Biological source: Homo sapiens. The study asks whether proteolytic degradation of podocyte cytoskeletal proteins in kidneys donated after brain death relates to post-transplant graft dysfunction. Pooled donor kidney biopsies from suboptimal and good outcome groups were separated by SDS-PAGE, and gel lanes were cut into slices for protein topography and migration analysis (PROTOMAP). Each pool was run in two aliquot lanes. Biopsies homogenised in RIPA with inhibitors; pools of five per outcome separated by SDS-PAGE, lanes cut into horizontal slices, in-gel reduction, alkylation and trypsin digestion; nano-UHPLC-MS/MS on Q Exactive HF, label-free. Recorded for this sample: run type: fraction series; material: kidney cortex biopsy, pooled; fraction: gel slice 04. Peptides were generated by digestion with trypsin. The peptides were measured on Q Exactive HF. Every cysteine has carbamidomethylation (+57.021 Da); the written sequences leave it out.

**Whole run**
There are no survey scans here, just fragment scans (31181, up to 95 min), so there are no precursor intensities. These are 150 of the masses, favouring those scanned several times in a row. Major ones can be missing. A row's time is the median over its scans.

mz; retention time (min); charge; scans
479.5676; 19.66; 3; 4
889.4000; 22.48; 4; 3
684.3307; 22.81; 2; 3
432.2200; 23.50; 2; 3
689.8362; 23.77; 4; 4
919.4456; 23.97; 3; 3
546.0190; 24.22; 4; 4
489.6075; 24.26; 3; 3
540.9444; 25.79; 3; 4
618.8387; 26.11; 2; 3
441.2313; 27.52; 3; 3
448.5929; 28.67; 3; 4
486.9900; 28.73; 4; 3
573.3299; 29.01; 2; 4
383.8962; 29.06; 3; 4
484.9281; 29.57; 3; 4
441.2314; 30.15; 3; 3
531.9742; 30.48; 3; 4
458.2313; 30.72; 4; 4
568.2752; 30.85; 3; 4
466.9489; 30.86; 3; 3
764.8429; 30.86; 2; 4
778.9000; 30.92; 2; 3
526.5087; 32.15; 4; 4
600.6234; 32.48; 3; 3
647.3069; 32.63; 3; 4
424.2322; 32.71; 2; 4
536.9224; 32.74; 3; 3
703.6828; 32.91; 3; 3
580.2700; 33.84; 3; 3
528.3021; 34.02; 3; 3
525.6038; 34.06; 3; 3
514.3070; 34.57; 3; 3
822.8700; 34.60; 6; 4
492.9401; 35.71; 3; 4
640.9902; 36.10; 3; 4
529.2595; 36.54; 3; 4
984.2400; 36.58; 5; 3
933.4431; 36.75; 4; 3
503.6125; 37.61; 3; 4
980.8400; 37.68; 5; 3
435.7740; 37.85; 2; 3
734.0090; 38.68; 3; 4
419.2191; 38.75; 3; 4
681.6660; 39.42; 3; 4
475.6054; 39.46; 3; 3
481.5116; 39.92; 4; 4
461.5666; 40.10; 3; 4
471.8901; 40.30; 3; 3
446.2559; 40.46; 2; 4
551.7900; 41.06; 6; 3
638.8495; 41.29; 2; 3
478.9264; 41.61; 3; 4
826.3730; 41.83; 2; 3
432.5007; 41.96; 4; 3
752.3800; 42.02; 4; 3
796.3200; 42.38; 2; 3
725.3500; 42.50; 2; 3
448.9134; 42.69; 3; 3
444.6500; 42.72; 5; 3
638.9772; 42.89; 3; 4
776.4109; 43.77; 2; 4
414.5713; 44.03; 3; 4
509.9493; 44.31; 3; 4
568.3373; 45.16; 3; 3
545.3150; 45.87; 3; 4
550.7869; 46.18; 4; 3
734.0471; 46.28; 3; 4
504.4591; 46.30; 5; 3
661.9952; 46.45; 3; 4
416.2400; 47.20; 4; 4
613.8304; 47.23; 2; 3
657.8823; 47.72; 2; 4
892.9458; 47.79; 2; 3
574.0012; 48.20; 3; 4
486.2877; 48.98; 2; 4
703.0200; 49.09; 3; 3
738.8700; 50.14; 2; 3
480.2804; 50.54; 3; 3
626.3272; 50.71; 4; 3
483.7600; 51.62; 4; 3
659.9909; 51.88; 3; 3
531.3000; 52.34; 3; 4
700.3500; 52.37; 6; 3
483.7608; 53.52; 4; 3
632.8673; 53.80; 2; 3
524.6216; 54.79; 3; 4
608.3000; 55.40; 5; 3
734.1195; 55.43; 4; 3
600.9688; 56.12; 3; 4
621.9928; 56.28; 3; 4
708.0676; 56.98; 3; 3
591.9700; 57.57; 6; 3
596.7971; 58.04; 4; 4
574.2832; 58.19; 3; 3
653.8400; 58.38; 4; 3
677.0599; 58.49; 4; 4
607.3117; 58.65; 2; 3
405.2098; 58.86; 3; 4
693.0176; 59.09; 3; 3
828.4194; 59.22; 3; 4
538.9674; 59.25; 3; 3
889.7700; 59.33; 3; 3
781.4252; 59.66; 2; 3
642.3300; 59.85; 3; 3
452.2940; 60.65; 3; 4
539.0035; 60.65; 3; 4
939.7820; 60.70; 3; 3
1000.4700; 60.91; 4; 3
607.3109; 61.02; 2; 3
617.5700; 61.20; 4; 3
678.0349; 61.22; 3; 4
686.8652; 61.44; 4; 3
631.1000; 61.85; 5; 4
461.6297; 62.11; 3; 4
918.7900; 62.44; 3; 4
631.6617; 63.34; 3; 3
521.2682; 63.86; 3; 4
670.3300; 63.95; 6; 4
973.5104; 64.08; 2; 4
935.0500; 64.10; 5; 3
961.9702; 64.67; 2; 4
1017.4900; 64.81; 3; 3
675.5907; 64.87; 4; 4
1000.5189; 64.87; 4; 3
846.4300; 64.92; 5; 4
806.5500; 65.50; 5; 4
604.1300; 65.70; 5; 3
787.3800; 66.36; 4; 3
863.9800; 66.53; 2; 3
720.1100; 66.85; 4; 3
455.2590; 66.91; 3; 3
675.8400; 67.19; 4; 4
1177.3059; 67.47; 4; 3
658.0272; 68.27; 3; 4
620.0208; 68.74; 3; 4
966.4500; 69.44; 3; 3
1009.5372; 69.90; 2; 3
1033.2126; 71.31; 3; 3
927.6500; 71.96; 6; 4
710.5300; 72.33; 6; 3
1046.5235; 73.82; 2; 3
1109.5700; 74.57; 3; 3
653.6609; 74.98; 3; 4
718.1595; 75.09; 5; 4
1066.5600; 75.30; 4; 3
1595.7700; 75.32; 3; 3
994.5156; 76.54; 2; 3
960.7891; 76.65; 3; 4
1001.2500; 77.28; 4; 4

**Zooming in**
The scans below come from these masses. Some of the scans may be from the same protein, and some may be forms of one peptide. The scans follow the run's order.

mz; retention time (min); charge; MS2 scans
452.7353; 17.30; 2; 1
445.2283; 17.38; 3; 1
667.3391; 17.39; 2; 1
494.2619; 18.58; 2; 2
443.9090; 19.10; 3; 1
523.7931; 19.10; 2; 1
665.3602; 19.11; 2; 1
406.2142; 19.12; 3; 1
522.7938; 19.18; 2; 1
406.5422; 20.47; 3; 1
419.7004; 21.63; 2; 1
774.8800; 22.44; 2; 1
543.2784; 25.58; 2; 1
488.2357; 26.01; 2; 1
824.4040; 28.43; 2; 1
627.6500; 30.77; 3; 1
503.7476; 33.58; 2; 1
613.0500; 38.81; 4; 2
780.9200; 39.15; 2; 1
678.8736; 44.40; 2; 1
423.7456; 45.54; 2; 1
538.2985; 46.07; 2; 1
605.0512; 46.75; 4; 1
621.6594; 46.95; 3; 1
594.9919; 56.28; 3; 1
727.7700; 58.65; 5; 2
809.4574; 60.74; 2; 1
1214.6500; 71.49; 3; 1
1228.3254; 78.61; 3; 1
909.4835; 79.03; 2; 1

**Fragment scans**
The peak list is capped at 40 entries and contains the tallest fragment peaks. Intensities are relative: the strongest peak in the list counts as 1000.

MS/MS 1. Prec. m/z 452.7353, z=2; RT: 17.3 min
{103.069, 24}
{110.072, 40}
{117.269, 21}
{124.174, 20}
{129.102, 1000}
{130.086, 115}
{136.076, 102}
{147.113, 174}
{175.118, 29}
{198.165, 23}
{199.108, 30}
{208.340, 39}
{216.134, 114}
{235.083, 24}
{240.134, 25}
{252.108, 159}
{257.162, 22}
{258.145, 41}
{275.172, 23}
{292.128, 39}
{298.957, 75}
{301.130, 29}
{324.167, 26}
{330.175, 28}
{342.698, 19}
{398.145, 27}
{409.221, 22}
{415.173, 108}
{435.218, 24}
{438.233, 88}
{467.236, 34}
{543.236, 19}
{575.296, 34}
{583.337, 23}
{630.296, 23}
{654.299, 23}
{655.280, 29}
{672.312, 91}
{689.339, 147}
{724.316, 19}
Fragment annotation: 147.11 = y1 +K; 275.17 = y2 +Q; 438.23 = y3 +Y; 575.30 = y4 +H; 689.34 = y5 +N; 409.22 = y6++ +K; 216.13 = b2 +SK; 330.18 = b3 +N; 467.24 = b4 +H; 630.30 = b5 +Y; 129.10 = y1-H2O; 130.09 = y1-NH3; 257.16 = y2-H2O; 258.15 = y2-NH3; 672.31 = y5-NH3; 199.11 = b2-NH3; 415.17 = internal NHY; 110.07 = imm(H); 136.08 = imm(Y)
Best match: SKNHYQK
Chance of being right: 99%
From: Ubiquitin carboxyl-terminal hydrolase 9X (USP9X, Q93008) (or a close relative)

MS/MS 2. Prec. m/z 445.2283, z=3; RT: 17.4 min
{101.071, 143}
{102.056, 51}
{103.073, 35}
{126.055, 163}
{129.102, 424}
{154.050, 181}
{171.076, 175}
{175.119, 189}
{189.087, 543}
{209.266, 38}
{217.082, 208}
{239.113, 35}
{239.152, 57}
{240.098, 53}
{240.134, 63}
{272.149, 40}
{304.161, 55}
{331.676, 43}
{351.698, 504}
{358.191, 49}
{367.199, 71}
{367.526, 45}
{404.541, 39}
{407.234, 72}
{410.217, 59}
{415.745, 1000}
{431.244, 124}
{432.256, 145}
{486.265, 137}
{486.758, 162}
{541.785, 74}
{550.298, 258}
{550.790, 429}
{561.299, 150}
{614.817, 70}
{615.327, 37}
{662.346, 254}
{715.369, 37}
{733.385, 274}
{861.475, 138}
Fragment annotation: 175.12 = y1 +R; 304.16 = y2 +E; 432.26 = y3 +K; 561.30 = y4 +E; 662.35 = y5 +T; 331.68 = y5++; 733.39 = y6 +A; 367.20 = y6++; 861.48 = y7 +K; 431.24 = y7++; 217.08 = b2 +SE; 272.15 = y4-H2O++; 715.37 = y6-H2O; 358.19 = y6-H2O++; 486.27 = y8-H2O++; 486.76 = y8-NH3++; 550.30 = y9-H2O++; 550.79 = y9-NH3++; 614.82 = y10-H2O++; 189.09 = a2; 101.07 = imm(Q); 102.06 = imm(E)
Best match: SEQQKATEKER
Chance of being right: 99%
From: Nuclear mitotic apparatus protein 1 (NUMA1, Q14980)

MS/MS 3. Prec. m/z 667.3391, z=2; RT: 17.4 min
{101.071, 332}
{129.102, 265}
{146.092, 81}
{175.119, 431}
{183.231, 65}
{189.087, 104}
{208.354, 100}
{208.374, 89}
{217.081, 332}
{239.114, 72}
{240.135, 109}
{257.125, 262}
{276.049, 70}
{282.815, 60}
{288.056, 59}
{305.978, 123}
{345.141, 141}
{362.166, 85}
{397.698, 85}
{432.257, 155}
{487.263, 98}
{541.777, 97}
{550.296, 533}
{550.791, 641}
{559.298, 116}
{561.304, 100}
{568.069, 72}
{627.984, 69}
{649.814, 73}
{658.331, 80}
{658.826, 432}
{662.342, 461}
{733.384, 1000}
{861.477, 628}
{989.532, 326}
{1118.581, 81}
Same neutral mass as scan 2, in a different charge state and at about the same time. Shared peaks include that scan's b2, y1, y3, y4, y5, y6 and y7.
Fragment annotation: 175.12 = y1 +R; 432.26 = y3 +KE; 561.30 = y4 +E; 662.34 = y5 +T; 733.38 = y6 +A; 861.48 = y7 +K; 989.53 = y8 +Q; 559.30 = y9++ +Q; 217.08 = b2 +SE; 345.14 = b3 +Q; 550.30 = y9-H2O++; 550.79 = y9-NH3++; 189.09 = a2; 658.33 = p-H2O++; 658.83 = p-NH3++; 257.13 = internal QQ; 101.07 = imm(Q)
Best match: SEQQKATEKER
Chance of being right: 99%
From: Nuclear mitotic apparatus protein 1 (NUMA1, Q14980)

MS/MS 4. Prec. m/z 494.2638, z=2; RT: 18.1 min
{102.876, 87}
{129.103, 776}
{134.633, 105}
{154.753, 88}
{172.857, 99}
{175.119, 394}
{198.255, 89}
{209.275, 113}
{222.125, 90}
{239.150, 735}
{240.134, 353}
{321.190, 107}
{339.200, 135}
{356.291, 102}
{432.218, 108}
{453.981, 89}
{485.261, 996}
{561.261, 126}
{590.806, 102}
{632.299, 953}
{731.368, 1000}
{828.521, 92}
Fragment annotation: 175.12 = y1 +R; 432.22 = y3 +QE; 561.26 = y4 +E; 632.30 = y5 +A; 731.37 = y6 +V; 239.15 = b2-H2O; 240.13 = b2-NH3; 339.20 = b3-NH3; 485.26 = p-H2O++
Best match: QKVAEQER
Chance of being right: 99%
From: Nuclear mitotic apparatus protein 1 (NUMA1, Q14980)

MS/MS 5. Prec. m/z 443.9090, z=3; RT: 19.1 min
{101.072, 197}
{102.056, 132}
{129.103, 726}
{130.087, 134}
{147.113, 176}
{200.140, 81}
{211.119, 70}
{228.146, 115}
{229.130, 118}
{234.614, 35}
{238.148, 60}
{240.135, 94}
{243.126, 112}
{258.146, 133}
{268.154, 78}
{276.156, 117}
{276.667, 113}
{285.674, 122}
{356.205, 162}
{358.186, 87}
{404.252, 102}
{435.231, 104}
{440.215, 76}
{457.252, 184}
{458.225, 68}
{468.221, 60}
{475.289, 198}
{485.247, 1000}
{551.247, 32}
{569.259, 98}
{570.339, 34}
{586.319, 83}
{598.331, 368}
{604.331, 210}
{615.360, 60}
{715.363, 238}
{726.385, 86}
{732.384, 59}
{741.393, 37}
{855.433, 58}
Fragment annotation: 147.11 = y1 +K; 276.16 = y2 +E; 404.25 = y3 +K; 475.29 = y4 +A; 238.15 = y4++; 604.33 = y5 +E; 732.38 = y6 +Q; 228.15 = b2 +AR; 356.21 = b3 +Q; 485.25 = b4 +E; 243.13 = b4++; 598.33 = b5 +L; 726.39 = b6 +Q; 855.43 = b7 +E; 129.10 = y1-H2O; 130.09 = y1-NH3; 258.15 = y2-H2O; 586.32 = y5-H2O; 715.36 = y6-NH3; 358.19 = y6-NH3++; 211.12 = b2-NH3; 468.22 = b4-NH3; 234.61 = b4-NH3++; 457.25 = a4; 570.34 = a5; 200.14 = internal AK; 458.23 = internal EAKE; 101.07 = imm(Q); 102.06 = imm(E)
Best match: ARQELQEAKEK
Chance of being right: 99%
From: Nuclear mitotic apparatus protein 1 (NUMA1, Q14980)

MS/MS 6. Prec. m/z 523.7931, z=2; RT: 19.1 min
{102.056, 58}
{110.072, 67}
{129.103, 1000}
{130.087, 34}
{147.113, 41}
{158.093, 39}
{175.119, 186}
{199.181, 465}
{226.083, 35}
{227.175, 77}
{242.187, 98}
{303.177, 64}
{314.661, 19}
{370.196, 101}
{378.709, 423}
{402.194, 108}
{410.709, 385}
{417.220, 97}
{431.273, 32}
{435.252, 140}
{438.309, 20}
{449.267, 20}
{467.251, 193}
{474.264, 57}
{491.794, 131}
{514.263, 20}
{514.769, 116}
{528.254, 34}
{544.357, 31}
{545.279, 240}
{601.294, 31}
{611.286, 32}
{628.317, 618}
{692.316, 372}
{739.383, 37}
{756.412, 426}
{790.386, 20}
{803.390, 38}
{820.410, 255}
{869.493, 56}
Fragment annotation: 175.12 = y1 +R; 303.18 = y2 +Q; 417.22 = y3 +N; 545.28 = y4 +Q; 692.32 = y5 +M[Oxidation]; 820.41 = y6 +K; 410.71 = y6++; 467.25 = y7++ +L; 227.18 = b2 +LL; 158.09 = y1-NH3; 528.25 = y4-NH3; 628.32 = y5-CH4SO; 756.41 = y6-CH4SO; 803.39 = y6-NH3; 378.71 = y6-CH4SO++; 402.19 = y6-NH3++; 869.49 = y7-CH4SO; 435.25 = y7-CH4SO++; 438.31 = b4-CH4SO; 199.18 = a2; 491.79 = p-CH4SO++; 242.19 = internal LK
Best match: LLKM[Oxidation]QNQR
Chance of being right: 99%
From: Ferritin light chain (FTL, P02792)

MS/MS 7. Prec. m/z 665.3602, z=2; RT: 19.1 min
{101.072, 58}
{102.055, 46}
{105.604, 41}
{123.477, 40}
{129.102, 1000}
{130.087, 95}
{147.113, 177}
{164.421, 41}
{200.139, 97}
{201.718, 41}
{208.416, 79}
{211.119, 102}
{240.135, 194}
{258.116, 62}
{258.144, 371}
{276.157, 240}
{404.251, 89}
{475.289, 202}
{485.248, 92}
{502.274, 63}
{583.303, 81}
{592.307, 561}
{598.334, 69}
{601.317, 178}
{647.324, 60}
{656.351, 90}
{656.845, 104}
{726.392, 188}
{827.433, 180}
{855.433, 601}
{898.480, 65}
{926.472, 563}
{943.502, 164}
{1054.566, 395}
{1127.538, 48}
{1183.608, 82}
Same neutral mass as scan 5, at another charge and at about the same time. Recurring here: scan 5's b4, b5, b6, b7, y1, y2, y3 and y4.
Fragment annotation: 147.11 = y1 +K; 276.16 = y2 +E; 404.25 = y3 +K; 475.29 = y4 +A; 485.25 = b4; 598.33 = b5 +L; 726.39 = b6 +Q; 855.43 = b7 +E; 926.47 = b8 +A; 1054.57 = b9 +K; 1183.61 = b10 +E; 592.31 = b10++; 129.10 = y1-H2O; 130.09 = y1-NH3; 258.14 = y2-H2O; 211.12 = b2-NH3; 583.30 = b10-H2O++; 898.48 = a8; 656.35 = p-H2O++; 656.85 = p-NH3++; 200.14 = internal AK; 101.07 = imm(Q); 102.06 = imm(E)
Best match: ARQELQEAKEK
Chance of being right: 99%
From: Nuclear mitotic apparatus protein 1 (NUMA1, Q14980)

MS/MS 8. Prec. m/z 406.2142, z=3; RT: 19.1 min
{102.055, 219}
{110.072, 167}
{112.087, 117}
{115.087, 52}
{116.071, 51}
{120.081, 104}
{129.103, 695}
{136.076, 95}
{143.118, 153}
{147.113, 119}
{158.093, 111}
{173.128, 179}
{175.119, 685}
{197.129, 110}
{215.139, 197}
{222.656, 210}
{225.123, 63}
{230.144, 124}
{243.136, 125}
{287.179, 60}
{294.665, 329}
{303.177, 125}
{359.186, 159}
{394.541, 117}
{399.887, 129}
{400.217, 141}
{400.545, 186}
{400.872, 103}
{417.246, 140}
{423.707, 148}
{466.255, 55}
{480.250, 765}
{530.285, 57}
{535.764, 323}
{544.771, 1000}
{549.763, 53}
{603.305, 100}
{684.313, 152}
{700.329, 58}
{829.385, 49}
Fragment annotation: 175.12 = y1 +R; 303.18 = y3 +AG; 230.14 = y4++ +R; 294.67 = y5++ +E; 359.19 = y6++ +E; 423.71 = y7++ +E; 480.25 = y8++ +L; 544.77 = y9++ +E; 158.09 = y1-NH3; 829.39 = y7-NH3; 535.76 = y9-H2O++; 215.14 = internal EL-CO; 225.12 = internal EL-H2O; 243.14 = internal EL; 102.06 = imm(E); 112.09 = imm(R-NH3)
Best match: KELEEERAGR
Chance of being right: 99%
From: Nuclear mitotic apparatus protein 1 (NUMA1, Q14980)

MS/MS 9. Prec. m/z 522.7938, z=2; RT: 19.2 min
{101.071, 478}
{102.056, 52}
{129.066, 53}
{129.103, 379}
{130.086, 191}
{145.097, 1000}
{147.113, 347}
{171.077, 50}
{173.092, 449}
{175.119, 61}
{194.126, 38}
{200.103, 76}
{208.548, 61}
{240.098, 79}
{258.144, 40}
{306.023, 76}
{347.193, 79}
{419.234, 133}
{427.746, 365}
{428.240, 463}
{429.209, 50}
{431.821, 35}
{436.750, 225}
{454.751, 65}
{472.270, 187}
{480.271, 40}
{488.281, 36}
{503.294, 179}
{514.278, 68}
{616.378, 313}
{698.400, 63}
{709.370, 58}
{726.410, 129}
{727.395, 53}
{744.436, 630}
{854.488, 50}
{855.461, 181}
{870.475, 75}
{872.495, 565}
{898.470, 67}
Fragment annotation: 147.11 = y1 +K; 347.19 = y3 +AE; 503.29 = y4 +R; 616.38 = y5 +L; 744.44 = y6 +Q; 872.50 = y7 +Q; 436.75 = y7++; 472.27 = y8++ +A; 173.09 = b2 +TA; 429.21 = b4 +QQ; 698.40 = b6 +LR; 898.47 = b8 +AE; 129.10 = y1-H2O; 130.09 = y1-NH3; 258.14 = y2-H2O; 854.49 = y7-H2O; 855.46 = y7-NH3; 427.75 = y7-H2O++; 428.24 = y7-NH3++; 145.10 = a2; 870.48 = a8; 514.28 = p-NH3++; 200.10 = internal AQ; 101.07 = imm(Q); 102.06 = imm(E)
Best match: TAQQLRAEK
Chance of being right: 99%
From: Nuclear mitotic apparatus protein 1 (NUMA1, Q14980)

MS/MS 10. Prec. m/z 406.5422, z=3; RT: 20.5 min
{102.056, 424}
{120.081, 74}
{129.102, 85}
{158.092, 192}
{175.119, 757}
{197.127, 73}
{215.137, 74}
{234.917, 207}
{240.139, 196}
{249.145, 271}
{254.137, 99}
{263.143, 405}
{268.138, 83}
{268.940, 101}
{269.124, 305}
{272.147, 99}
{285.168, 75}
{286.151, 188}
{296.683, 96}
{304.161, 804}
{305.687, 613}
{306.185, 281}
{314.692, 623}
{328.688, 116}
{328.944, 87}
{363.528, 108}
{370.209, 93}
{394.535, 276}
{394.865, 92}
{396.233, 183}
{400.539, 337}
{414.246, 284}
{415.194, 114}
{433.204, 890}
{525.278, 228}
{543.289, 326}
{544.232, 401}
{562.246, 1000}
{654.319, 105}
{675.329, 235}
Fragment annotation: 175.12 = y1 +R; 304.16 = y2 +E; 433.20 = y3 +E; 562.25 = y4 +E; 675.33 = y5 +L; 363.53 = y8+++ +RKE; 286.15 = b2 +ER; 414.25 = b3 +K; 543.29 = b4 +E; 272.15 = b4++; 328.69 = b5++ +L; 158.09 = y1-NH3; 415.19 = y3-H2O; 544.23 = y4-H2O; 268.14 = b2-H2O; 269.12 = b2-NH3; 396.23 = b3-H2O; 525.28 = b4-H2O; 263.14 = b4-H2O++; 102.06 = a1; 400.54 = p-H2O+++
Best match: ERKELEEER
Chance of being right: 99%
From: Nuclear mitotic apparatus protein 1 (NUMA1, Q14980)

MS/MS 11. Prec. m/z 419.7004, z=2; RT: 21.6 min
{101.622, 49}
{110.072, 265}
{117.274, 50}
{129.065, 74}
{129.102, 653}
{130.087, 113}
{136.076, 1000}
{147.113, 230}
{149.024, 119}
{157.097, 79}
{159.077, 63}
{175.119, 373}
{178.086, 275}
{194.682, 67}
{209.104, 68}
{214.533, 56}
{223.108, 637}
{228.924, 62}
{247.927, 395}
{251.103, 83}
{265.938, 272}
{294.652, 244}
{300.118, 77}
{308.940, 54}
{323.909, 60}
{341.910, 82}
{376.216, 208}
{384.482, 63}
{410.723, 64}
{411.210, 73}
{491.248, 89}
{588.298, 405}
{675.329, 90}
Fragment annotation: 147.11 = y1 +K; 376.22 = y4 +SAA; 491.25 = y5 +D; 588.30 = y6 +P; 294.65 = y6++; 675.33 = y7 +S; 251.10 = b2 +YS; 129.10 = y1-H2O; 130.09 = y1-NH3; 223.11 = a2; 159.08 = internal SA; 300.12 = internal SPD; 136.08 = imm(Y)
Best match: YSPDSAAK
Chance of being right: 99%
From: Lymphocyte antigen 75 (LY75, O60449)

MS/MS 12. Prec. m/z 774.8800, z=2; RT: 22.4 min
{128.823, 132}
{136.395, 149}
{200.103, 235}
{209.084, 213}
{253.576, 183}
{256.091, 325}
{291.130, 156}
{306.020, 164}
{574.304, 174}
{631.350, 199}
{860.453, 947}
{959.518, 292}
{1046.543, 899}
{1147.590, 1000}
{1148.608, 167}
Fragment annotation: 631.35 = y5; 860.45 = y7 +TQ; 959.52 = y8 +V; 1046.54 = y9 +S; 1147.59 = y10 +T; 574.30 = y10++; 256.09 = b3-H2O; 200.10 = internal AQ
Best match: DSAQTSVTQAQREK
Chance of being right: 90%
From: Nuclear mitotic apparatus protein 1 (NUMA1, Q14980)

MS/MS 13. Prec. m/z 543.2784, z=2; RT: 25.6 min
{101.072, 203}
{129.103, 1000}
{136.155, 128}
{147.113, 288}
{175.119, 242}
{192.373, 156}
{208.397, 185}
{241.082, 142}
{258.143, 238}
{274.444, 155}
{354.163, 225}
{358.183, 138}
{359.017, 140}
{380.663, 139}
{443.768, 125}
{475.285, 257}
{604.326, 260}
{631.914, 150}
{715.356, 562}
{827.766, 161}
Relative to scan 5, the neutral mass is about 244.16 Da lighter. The peaks in common include scan 5's y1, y4 and y5. Moved by the same mass: scan 5's b4 to 241.08 (b2 here), b5 to 354.16 (b3 here).
Fragment annotation: 147.11 = y1 +K; 475.29 = y4 +AKE; 604.33 = y5 +E; 241.08 = b2 +[Gln->pyro-Glu]-QE; 354.16 = b3 +L; 129.10 = y1-H2O; 258.14 = y2-H2O; 715.36 = y6-NH3; 358.18 = y6-NH3++; 101.07 = imm(Q)
Best match: [Gln->pyro-Glu]-QELQEAKEK
Chance of being right: 99%
From: Nuclear mitotic apparatus protein 1 (NUMA1, Q14980)

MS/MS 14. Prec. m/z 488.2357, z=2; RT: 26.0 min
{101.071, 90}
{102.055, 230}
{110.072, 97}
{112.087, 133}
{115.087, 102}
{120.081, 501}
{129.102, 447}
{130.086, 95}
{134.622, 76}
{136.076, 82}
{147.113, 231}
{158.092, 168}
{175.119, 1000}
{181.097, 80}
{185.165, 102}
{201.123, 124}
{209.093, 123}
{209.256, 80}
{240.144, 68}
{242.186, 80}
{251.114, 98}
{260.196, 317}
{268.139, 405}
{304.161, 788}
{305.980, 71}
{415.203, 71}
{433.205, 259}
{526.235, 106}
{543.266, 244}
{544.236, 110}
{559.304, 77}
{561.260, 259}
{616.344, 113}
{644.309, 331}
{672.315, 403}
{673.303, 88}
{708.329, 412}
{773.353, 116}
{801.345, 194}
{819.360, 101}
Fragment annotation: 175.12 = y1 +R; 304.16 = y2 +E; 433.21 = y3 +E; 561.26 = y4 +Q; 708.33 = y5 +F; 268.14 = b2 +[Gln->pyro-Glu]-QR; 415.20 = b3 +F; 543.27 = b4 +Q; 672.32 = b5 +E; 801.35 = b6 +E; 158.09 = y1-NH3; 544.24 = y4-NH3; 251.11 = b2-NH3; 526.24 = b4-NH3; 240.14 = a2; 644.31 = a5; 773.35 = a6; 101.07 = imm(Q); 102.06 = imm(E); 112.09 = imm(R-NH3); 120.08 = imm(F)
Best match: [Gln->pyro-Glu]-QRFQEER
Chance of being right: 99%
From: Nuclear mitotic apparatus protein 1 (NUMA1, Q14980)

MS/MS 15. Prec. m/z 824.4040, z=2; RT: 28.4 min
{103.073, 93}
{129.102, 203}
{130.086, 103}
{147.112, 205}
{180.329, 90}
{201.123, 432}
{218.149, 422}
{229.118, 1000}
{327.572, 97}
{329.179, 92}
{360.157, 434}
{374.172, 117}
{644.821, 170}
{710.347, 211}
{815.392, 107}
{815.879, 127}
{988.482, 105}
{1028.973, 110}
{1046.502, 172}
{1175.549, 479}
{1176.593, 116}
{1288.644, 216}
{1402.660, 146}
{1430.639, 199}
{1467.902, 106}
Fragment annotation: 147.11 = y1 +K; 218.15 = y2 +A; 1046.50 = y9; 1175.55 = y10 +E; 1288.64 = y11 +L; 644.82 = y11++; 710.35 = y12++ +M; 229.12 = b2 +VE; 360.16 = b3 +M; 988.48 = b8; 1430.64 = b12; 129.10 = y1-H2O; 130.09 = y1-NH3; 329.18 = y3-H2O; 1402.66 = y12-NH3; 201.12 = a2; 815.39 = p-H2O++; 815.88 = p-NH3++; 374.17 = internal EML
Best match: VEMLETERGQQEAK
Chance of being right: 99%
From: Nuclear mitotic apparatus protein 1 (NUMA1, Q14980)

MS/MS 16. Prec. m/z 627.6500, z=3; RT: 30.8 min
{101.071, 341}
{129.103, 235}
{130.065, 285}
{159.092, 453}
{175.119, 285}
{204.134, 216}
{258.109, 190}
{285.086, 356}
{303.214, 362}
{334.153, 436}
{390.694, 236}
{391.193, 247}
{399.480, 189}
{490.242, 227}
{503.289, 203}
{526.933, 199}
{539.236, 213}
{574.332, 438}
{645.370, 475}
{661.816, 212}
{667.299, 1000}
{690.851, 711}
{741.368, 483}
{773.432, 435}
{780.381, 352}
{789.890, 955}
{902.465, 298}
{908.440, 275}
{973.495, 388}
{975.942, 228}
Fragment annotation: 175.12 = y1 +R; 303.21 = y2 +K; 503.29 = y4 +AE; 574.33 = y5 +A; 645.37 = y6 +A; 773.43 = y7 +Q; 902.47 = y8 +E; 973.50 = y9 +A; 539.24 = b4; 667.30 = b5 +Q; 334.15 = b5++; 780.38 = b6 +L; 390.69 = b6++; 908.44 = b7 +Q; 490.24 = b8++ +A; 258.11 = internal EQ; 101.07 = imm(Q)
Best match: HLCQQLQAEQAAAEKR
Chance of being right: 99%
From: Nuclear mitotic apparatus protein 1 (NUMA1, Q14980)

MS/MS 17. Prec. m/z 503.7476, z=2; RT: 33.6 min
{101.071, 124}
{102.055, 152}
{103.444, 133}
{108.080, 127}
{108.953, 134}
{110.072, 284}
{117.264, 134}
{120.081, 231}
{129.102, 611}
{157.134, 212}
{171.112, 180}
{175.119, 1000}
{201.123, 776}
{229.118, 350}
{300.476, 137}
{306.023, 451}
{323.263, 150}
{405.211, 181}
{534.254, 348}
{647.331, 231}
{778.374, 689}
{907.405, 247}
Fragment annotation: 175.12 = y1 +R; 405.21 = y3 +TE; 534.25 = y4 +E; 647.33 = y5 +L; 778.37 = y6 +M; 907.41 = y7 +E; 229.12 = b2 +VE; 201.12 = a2; 102.06 = imm(E)
Best match: VEMLETER
Chance of being right: 99%
From: Nuclear mitotic apparatus protein 1 (NUMA1, Q14980)

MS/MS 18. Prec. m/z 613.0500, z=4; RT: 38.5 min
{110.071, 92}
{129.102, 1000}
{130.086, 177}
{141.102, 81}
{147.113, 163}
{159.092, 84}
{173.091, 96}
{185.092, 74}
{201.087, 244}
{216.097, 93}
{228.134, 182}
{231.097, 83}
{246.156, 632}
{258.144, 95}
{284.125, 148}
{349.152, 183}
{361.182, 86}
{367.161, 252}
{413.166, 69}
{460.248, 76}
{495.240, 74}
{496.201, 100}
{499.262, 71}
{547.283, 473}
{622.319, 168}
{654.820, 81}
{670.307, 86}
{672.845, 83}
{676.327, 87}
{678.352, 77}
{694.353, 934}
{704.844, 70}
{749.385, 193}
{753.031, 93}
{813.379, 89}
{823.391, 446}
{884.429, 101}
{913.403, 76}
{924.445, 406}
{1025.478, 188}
Fragment annotation: 147.11 = y1 +K; 678.35 = y6; 749.39 = y7 +A; 704.84 = y13++; 670.31 = b6; 913.40 = b8 +WG; 129.10 = y1-H2O; 130.09 = y1-NH3; 258.14 = y2-H2O; 672.85 = y13-CH4SO++; 159.09 = imm(W)
Best match: KPAEDEWGKTPDAM[Oxidation]KAAM[Oxidation]ALEK
Chance of being right: 90%
From: Ferritin light chain (FTL, P02792)

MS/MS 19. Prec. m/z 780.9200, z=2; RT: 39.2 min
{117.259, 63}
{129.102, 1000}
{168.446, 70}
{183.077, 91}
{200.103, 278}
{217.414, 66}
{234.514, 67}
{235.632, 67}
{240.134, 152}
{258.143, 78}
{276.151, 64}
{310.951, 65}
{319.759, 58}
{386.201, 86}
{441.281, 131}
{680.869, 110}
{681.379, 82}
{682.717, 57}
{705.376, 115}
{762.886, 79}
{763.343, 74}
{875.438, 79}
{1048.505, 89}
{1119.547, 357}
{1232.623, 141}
Fragment annotation: 276.15 = y2 +EK; 705.38 = y6; 1048.51 = y9 +DDL; 1119.55 = y10 +A; 1232.62 = y11 +L; 680.87 = y12++ +K; 200.10 = b2 +AQ; 441.28 = b4 +KL; 129.10 = y1-H2O; 258.14 = y2-H2O; 386.20 = y3-H2O; 183.08 = b2-NH3
Best match: AQKLADDLSTLQEK as its M+1 isotope
Chance of being right: 90%
From: Nuclear mitotic apparatus protein 1 (NUMA1, Q14980)

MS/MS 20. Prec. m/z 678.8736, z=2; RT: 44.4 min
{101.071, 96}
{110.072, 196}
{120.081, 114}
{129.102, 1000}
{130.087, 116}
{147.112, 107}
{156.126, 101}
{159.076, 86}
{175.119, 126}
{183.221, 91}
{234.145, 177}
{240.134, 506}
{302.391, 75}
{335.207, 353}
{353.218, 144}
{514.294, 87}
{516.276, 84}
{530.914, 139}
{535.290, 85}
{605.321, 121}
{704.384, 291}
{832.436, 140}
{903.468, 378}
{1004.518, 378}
Fragment annotation: 147.11 = y1 +K; 234.15 = y2 +S; 605.32 = y5 +EEL; 704.38 = y6 +V; 832.44 = y7 +Q; 903.47 = y8 +A; 1004.52 = y9 +T; 240.13 = b2 +[Gln->pyro-Glu]-QK; 353.22 = b3 +L; 129.10 = y1-H2O; 130.09 = y1-NH3; 335.21 = b3-H2O; 101.07 = imm(Q)
Best match: [Gln->pyro-Glu]-QKLTAQVEELSK
Chance of being right: 99%
From: a variant or close relative of Nuclear mitotic apparatus protein 1 (NUMA1, Q14980)

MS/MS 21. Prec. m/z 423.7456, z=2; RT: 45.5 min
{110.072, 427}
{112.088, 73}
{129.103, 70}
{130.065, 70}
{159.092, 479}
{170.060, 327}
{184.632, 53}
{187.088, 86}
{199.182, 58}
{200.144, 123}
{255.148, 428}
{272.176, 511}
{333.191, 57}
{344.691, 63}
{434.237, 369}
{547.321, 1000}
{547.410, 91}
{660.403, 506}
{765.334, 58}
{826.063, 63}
Fragment annotation: 333.19 = y3 +TGR; 434.24 = y4 +T; 547.32 = y5 +L; 660.40 = y6 +L; 272.18 = a2; 112.09 = imm(R-NH3); 159.09 = imm(W)
Best match: WLLTTGR
Chance of being right: 99%
From: Solute carrier family 22 member 12 (SLC22A12, Q96S37)

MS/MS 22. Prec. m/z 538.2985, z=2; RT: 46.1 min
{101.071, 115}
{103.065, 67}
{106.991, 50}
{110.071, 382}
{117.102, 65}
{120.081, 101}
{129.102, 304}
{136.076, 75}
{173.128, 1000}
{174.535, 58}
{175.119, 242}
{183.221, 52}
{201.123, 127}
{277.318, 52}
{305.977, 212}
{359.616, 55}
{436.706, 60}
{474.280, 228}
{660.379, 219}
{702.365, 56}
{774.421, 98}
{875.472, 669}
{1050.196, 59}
Fragment annotation: 175.12 = y1 +R; 474.28 = y3 +WI; 660.38 = y5 +SV; 774.42 = y6 +N; 875.47 = y7 +T; 201.12 = b2 +SI; 173.13 = a2
Best match: SITNSVWIR
Chance of being right: 99%
From: Cubilin (CUBN, O60494)

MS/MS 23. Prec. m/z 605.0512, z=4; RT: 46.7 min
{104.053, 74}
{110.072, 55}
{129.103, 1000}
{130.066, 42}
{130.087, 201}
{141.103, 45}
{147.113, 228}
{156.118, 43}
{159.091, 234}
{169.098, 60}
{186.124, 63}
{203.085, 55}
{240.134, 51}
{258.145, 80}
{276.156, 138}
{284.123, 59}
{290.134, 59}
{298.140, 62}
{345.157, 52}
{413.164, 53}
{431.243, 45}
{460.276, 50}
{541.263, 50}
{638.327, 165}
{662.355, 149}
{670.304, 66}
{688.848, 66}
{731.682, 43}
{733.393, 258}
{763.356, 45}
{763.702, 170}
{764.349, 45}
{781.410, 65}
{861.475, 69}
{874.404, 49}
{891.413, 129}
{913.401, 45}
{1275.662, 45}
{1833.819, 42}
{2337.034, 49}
Compared with scan 18, the neutral mass is about 32.00 Da lighter. Shared peaks include that scan's b6, b8 and y1. Moved by the same mass, divided by the ion's charge: scan 18's y13++ to 688.85.
Fragment annotation: 147.11 = y1 +K; 276.16 = y2 +E; 460.28 = y4 +AL; 662.36 = y6 +AM; 733.39 = y7 +A; 431.24 = y8++ +K; 638.33 = y12++; 688.85 = y13++ +T; 781.41 = y15++ +GK; 763.70 = y21+++; 541.26 = b5; 670.30 = b6 +E; 913.40 = b8 +WG; 129.10 = y1-H2O; 130.09 = y1-NH3; 258.15 = y2-H2O; 130.07 = y2-NH3++; 141.10 = internal PA-CO; 169.10 = internal PA; 186.12 = internal GK; 203.09 = internal AM; 284.12 = internal PDA; 298.14 = internal PAE; 345.16 = internal AAMA; 413.16 = internal PAED; 104.05 = imm(M); 159.09 = imm(W)
Best match: KPAEDEWGKTPDAMKAAMALEK
Chance of being right: 99%
From: Ferritin light chain (FTL, P02792)

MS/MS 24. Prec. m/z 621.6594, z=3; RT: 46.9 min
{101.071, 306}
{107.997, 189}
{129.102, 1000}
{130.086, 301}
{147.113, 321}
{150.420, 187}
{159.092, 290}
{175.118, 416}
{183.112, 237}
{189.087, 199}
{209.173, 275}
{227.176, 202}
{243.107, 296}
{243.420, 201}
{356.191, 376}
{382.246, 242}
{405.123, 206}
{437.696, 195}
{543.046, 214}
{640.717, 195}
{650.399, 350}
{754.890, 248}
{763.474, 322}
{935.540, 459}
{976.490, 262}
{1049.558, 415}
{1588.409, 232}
Fragment annotation: 175.12 = y1 +R; 650.40 = y5; 763.47 = y6 +L; 382.25 = y6++; 935.54 = y8 +GD; 1049.56 = y9 +N; 356.19 = b3 +INQ; 101.07 = imm(Q)
Best match: INQLSEENGDLSFKLR
Chance of being right: 90%
From: Nuclear mitotic apparatus protein 1 (NUMA1, Q14980)

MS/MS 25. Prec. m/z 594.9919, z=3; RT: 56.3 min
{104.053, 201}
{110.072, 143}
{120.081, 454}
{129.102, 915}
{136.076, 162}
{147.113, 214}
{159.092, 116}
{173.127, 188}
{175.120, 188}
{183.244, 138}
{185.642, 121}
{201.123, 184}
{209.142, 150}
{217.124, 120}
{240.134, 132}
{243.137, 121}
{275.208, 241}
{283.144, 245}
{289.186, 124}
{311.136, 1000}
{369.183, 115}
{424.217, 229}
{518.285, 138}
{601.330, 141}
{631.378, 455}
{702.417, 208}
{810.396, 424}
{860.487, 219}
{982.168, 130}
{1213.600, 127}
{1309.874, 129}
Fragment annotation: 147.11 = y1 +K; 275.21 = y2 +K; 518.29 = y4 +QD; 631.38 = y5 +L; 702.42 = y6 +A; 860.49 = y8 +SA; 311.14 = b3 +[Gln->pyro-Glu]-QAQ; 424.22 = b4 +L; 810.40 = b7 +EKE; 129.10 = y1-H2O; 283.14 = a3; 173.13 = internal LS-CO; 201.12 = internal LS
Best match: [Gln->pyro-Glu]-QAQLEKELSAALQDKK
Chance of being right: 99%
From: Nuclear mitotic apparatus protein 1 (NUMA1, Q14980)

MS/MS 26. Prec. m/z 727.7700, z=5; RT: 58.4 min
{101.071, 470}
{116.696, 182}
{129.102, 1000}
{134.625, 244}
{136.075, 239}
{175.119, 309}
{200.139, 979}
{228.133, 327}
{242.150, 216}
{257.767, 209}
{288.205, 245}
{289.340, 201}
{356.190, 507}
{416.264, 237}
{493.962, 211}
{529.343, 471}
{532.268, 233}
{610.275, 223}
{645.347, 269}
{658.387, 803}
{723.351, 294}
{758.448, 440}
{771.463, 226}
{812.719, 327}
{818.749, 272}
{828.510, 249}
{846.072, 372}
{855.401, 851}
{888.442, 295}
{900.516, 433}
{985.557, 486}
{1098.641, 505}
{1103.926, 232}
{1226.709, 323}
Fragment annotation: 175.12 = y1 +R; 288.21 = y2 +L; 416.26 = y3 +Q; 529.34 = y4 +L; 658.39 = y5 +E; 771.46 = y6 +L; 900.52 = y7 +E; 812.72 = b21+++; 855.40 = b22+++ +Q; 888.44 = b23+++ +V; 101.07 = imm(Q)
Best match: KVEELQACVETARQEQHEAQAQVAELELQLR as its M+1 isotope
Chance of being right: 45%
Not ruled out: KVEELQACVETARQEQHEAQAQ[Deamidated]VAELELQLR (prob. 10%); KVEELQACVETARQEQHEAQ[Deamidated]AQVAELELQLR (prob. 10%); KVEELQ[Deamidated]ACVETARQEQHEAQAQVAELELQLR (prob. 10%); anything else (prob. 25%)
From: Nuclear mitotic apparatus protein 1 (NUMA1, Q14980), if the peptide is right

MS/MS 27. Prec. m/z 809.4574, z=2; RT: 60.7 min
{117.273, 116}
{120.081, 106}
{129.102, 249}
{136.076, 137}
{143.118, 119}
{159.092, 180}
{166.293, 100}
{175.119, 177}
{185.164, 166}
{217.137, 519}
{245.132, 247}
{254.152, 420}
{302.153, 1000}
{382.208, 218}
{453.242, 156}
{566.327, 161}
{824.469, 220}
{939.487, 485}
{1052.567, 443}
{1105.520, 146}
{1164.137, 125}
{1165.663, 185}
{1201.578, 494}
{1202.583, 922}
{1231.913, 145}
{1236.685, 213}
Fragment annotation: 175.12 = y1 +R; 824.47 = y8; 939.49 = y9 +D; 1052.57 = y10 +L; 1165.66 = y11 +L; 1236.69 = y12 +A; 254.15 = b2 +[Delta:H(2)C(2)]-LN; 382.21 = b3 +Q; 453.24 = b4 +A; 566.33 = b5 +L
Best match: [Delta:H(2)C(2)]-LNQALLDLHALGSAR
Chance of being right: 70%
Not ruled out: anything else (prob. 30%)
From: Ferritin light chain (FTL, P02792), if the peptide is right

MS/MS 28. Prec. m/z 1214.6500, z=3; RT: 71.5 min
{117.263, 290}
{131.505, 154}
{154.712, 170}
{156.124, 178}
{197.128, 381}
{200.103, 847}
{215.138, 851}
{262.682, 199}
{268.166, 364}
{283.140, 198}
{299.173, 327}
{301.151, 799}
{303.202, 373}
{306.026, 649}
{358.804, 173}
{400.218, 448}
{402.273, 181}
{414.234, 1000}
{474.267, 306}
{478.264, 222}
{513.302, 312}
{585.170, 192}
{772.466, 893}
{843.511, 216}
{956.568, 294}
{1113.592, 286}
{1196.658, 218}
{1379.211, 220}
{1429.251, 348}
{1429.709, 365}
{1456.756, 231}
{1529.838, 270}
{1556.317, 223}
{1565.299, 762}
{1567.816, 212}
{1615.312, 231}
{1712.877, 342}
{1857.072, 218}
Fragment annotation: 474.27 = y4; 772.47 = y7 +GLK; 843.51 = y8 +A; 1456.76 = y13; 1712.88 = y15 +QQ; 1113.59 = y20++; 1379.21 = y25++; 1565.30 = y29++; 215.14 = b2 +LT; 414.23 = b4 +AQ; 513.30 = b5 +V; 1529.84 = b15; 1567.82 = y14-NH3; 1556.32 = y29-H2O++; 197.13 = b2-H2O; 268.17 = b3-H2O; 1196.66 = b12-H2O; 200.10 = internal AQ; 283.14 = internal TAQ-H2O; 299.17 = internal AQV; 301.15 = internal TAQ; 400.22 = internal TAQV
Best match: LTAQVASLTSELTTLN[Deamidated]ATIQQQDQELAGLKQQAK
Chance of being right: 65%
Not ruled out: anything else (prob. 35%)
From: Nuclear mitotic apparatus protein 1 (NUMA1, Q14980), if the peptide is right

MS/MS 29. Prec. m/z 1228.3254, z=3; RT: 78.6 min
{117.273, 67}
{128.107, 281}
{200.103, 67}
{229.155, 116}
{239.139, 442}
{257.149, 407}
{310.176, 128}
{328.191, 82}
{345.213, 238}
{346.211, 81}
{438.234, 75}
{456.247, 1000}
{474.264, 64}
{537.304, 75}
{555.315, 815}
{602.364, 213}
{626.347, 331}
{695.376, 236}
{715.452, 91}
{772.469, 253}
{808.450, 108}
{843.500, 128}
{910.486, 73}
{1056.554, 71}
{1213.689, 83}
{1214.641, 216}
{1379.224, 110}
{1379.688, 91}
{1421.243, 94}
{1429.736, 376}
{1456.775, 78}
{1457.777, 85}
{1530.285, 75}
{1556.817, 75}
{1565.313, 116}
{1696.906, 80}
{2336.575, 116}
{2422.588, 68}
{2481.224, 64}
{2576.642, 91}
Fragment annotation: 346.21 = y3 +QAK; 474.26 = y4 +Q; 602.36 = y5 +K; 715.45 = y6 +L; 772.47 = y7 +G; 843.50 = y8 +A; 1213.69 = y11 +QEL; 1456.78 = y13 +QD; 1056.55 = y19++; 257.15 = b2 +[Acetyl]-LT; 328.19 = b3 +A; 456.25 = b4 +Q; 555.32 = b5 +V; 626.35 = b6 +A; 239.14 = b2-H2O; 310.18 = b3-H2O; 438.23 = b4-H2O; 537.30 = b5-H2O; 695.38 = b7-H2O; 808.45 = b8-H2O; 910.49 = b9-NH3; 128.11 = a1; 229.16 = a2; 200.10 = internal AQ; 1457.78 = y13 isotope
Best match: [Acetyl]-LTAQVASLTSELTTLNATIQQQDQELAGLKQQAK
Chance of being right: 40%
Not ruled out: anything else (prob. 60%)
From: Nuclear mitotic apparatus protein 1 (NUMA1, Q14980), if the peptide is right

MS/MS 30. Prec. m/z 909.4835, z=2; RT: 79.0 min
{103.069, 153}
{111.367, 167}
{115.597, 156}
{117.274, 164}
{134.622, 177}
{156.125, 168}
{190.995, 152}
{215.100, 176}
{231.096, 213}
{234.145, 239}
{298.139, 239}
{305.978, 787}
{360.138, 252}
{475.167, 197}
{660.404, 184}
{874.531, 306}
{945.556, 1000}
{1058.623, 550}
Fragment annotation: 234.15 = y2 +SK; 660.40 = y6; 874.53 = y8 +TI; 945.56 = y9 +A; 215.10 = b2 +VD; 298.14 = b3-H2O; 231.10 = internal TE; 360.14 = internal TEE; 475.17 = internal DTEE
Best match: VDTEEWIATIEALLSK
Chance of being right: 90%
From: Ubiquitin carboxyl-terminal hydrolase 24 (USP24, Q9UPU5)

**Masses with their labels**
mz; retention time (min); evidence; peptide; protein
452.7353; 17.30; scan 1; SKNHYQK; USP9X (or a close relative)
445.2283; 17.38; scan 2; SEQQKATEKER; NUMA1
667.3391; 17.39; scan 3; SEQQKATEKER; NUMA1
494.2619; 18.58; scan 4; QKVAEQER; NUMA1
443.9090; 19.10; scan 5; ARQELQEAKEK; NUMA1
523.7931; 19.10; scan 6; LLKM[Oxidation]QNQR; FTL
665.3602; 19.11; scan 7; ARQELQEAKEK; NUMA1
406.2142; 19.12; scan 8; KELEEERAGR; NUMA1
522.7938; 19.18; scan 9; TAQQLRAEK; NUMA1
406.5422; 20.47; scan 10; ERKELEEER; NUMA1
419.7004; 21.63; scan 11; YSPDSAAK; LY75
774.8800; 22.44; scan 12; DSAQTSVTQAQREK; NUMA1
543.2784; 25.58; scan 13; [Gln->pyro-Glu]-QELQEAKEK; NUMA1
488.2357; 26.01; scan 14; [Gln->pyro-Glu]-QRFQEER; NUMA1
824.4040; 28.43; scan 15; VEMLETERGQQEAK; NUMA1
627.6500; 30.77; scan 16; HLCQQLQAEQAAAEKR; NUMA1
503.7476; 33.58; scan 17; VEMLETER; NUMA1
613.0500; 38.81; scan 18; KPAEDEWGKTPDAM[Oxidation]KAAM[Oxidation]ALEK; FTL
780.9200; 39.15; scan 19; AQKLADDLSTLQEK as its M+1 isotope; NUMA1
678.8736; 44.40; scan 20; [Gln->pyro-Glu]-QKLTAQVEELSK; a variant or close relative of NUMA1
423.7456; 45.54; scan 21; WLLTTGR; SLC22A12
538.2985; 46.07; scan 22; SITNSVWIR; CUBN
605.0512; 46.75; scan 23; KPAEDEWGKTPDAMKAAMALEK; FTL
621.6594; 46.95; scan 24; INQLSEENGDLSFKLR; NUMA1
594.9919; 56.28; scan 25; [Gln->pyro-Glu]-QAQLEKELSAALQDKK; NUMA1
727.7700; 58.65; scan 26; KVEELQACVETARQEQHEAQAQVAELELQLR as its M+1 isotope (only a guess); NUMA1, if the peptide is right
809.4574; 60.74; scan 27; [Delta:H(2)C(2)]-LNQALLDLHALGSAR (uncertain); FTL, if the peptide is right
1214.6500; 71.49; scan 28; LTAQVASLTSELTTLN[Deamidated]ATIQQQDQELAGLKQQAK (uncertain); NUMA1, if the peptide is right
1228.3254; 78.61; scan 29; [Acetyl]-LTAQVASLTSELTTLNATIQQQDQELAGLKQQAK (only a guess); NUMA1, if the peptide is right
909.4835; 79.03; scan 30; VDTEEWIATIEALLSK; USP24

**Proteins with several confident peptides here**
- Scans 2, 3, 4, 5, 7, 8, 9, 10, 12, 13, 14, 15, 16, 17, 19, 20, 24 and 25: 16 peptides of Nuclear mitotic apparatus protein 1 (NUMA1, Q14980) or of its close relatives. Scans 26, 28 and 29 may belong here too.
- Scans 6, 18 and 23: 2 peptides of Ferritin light chain (FTL, P02792). These scans cover residues 66-73 and 84-105 of its 175 residues. Scan 27 may belong here too.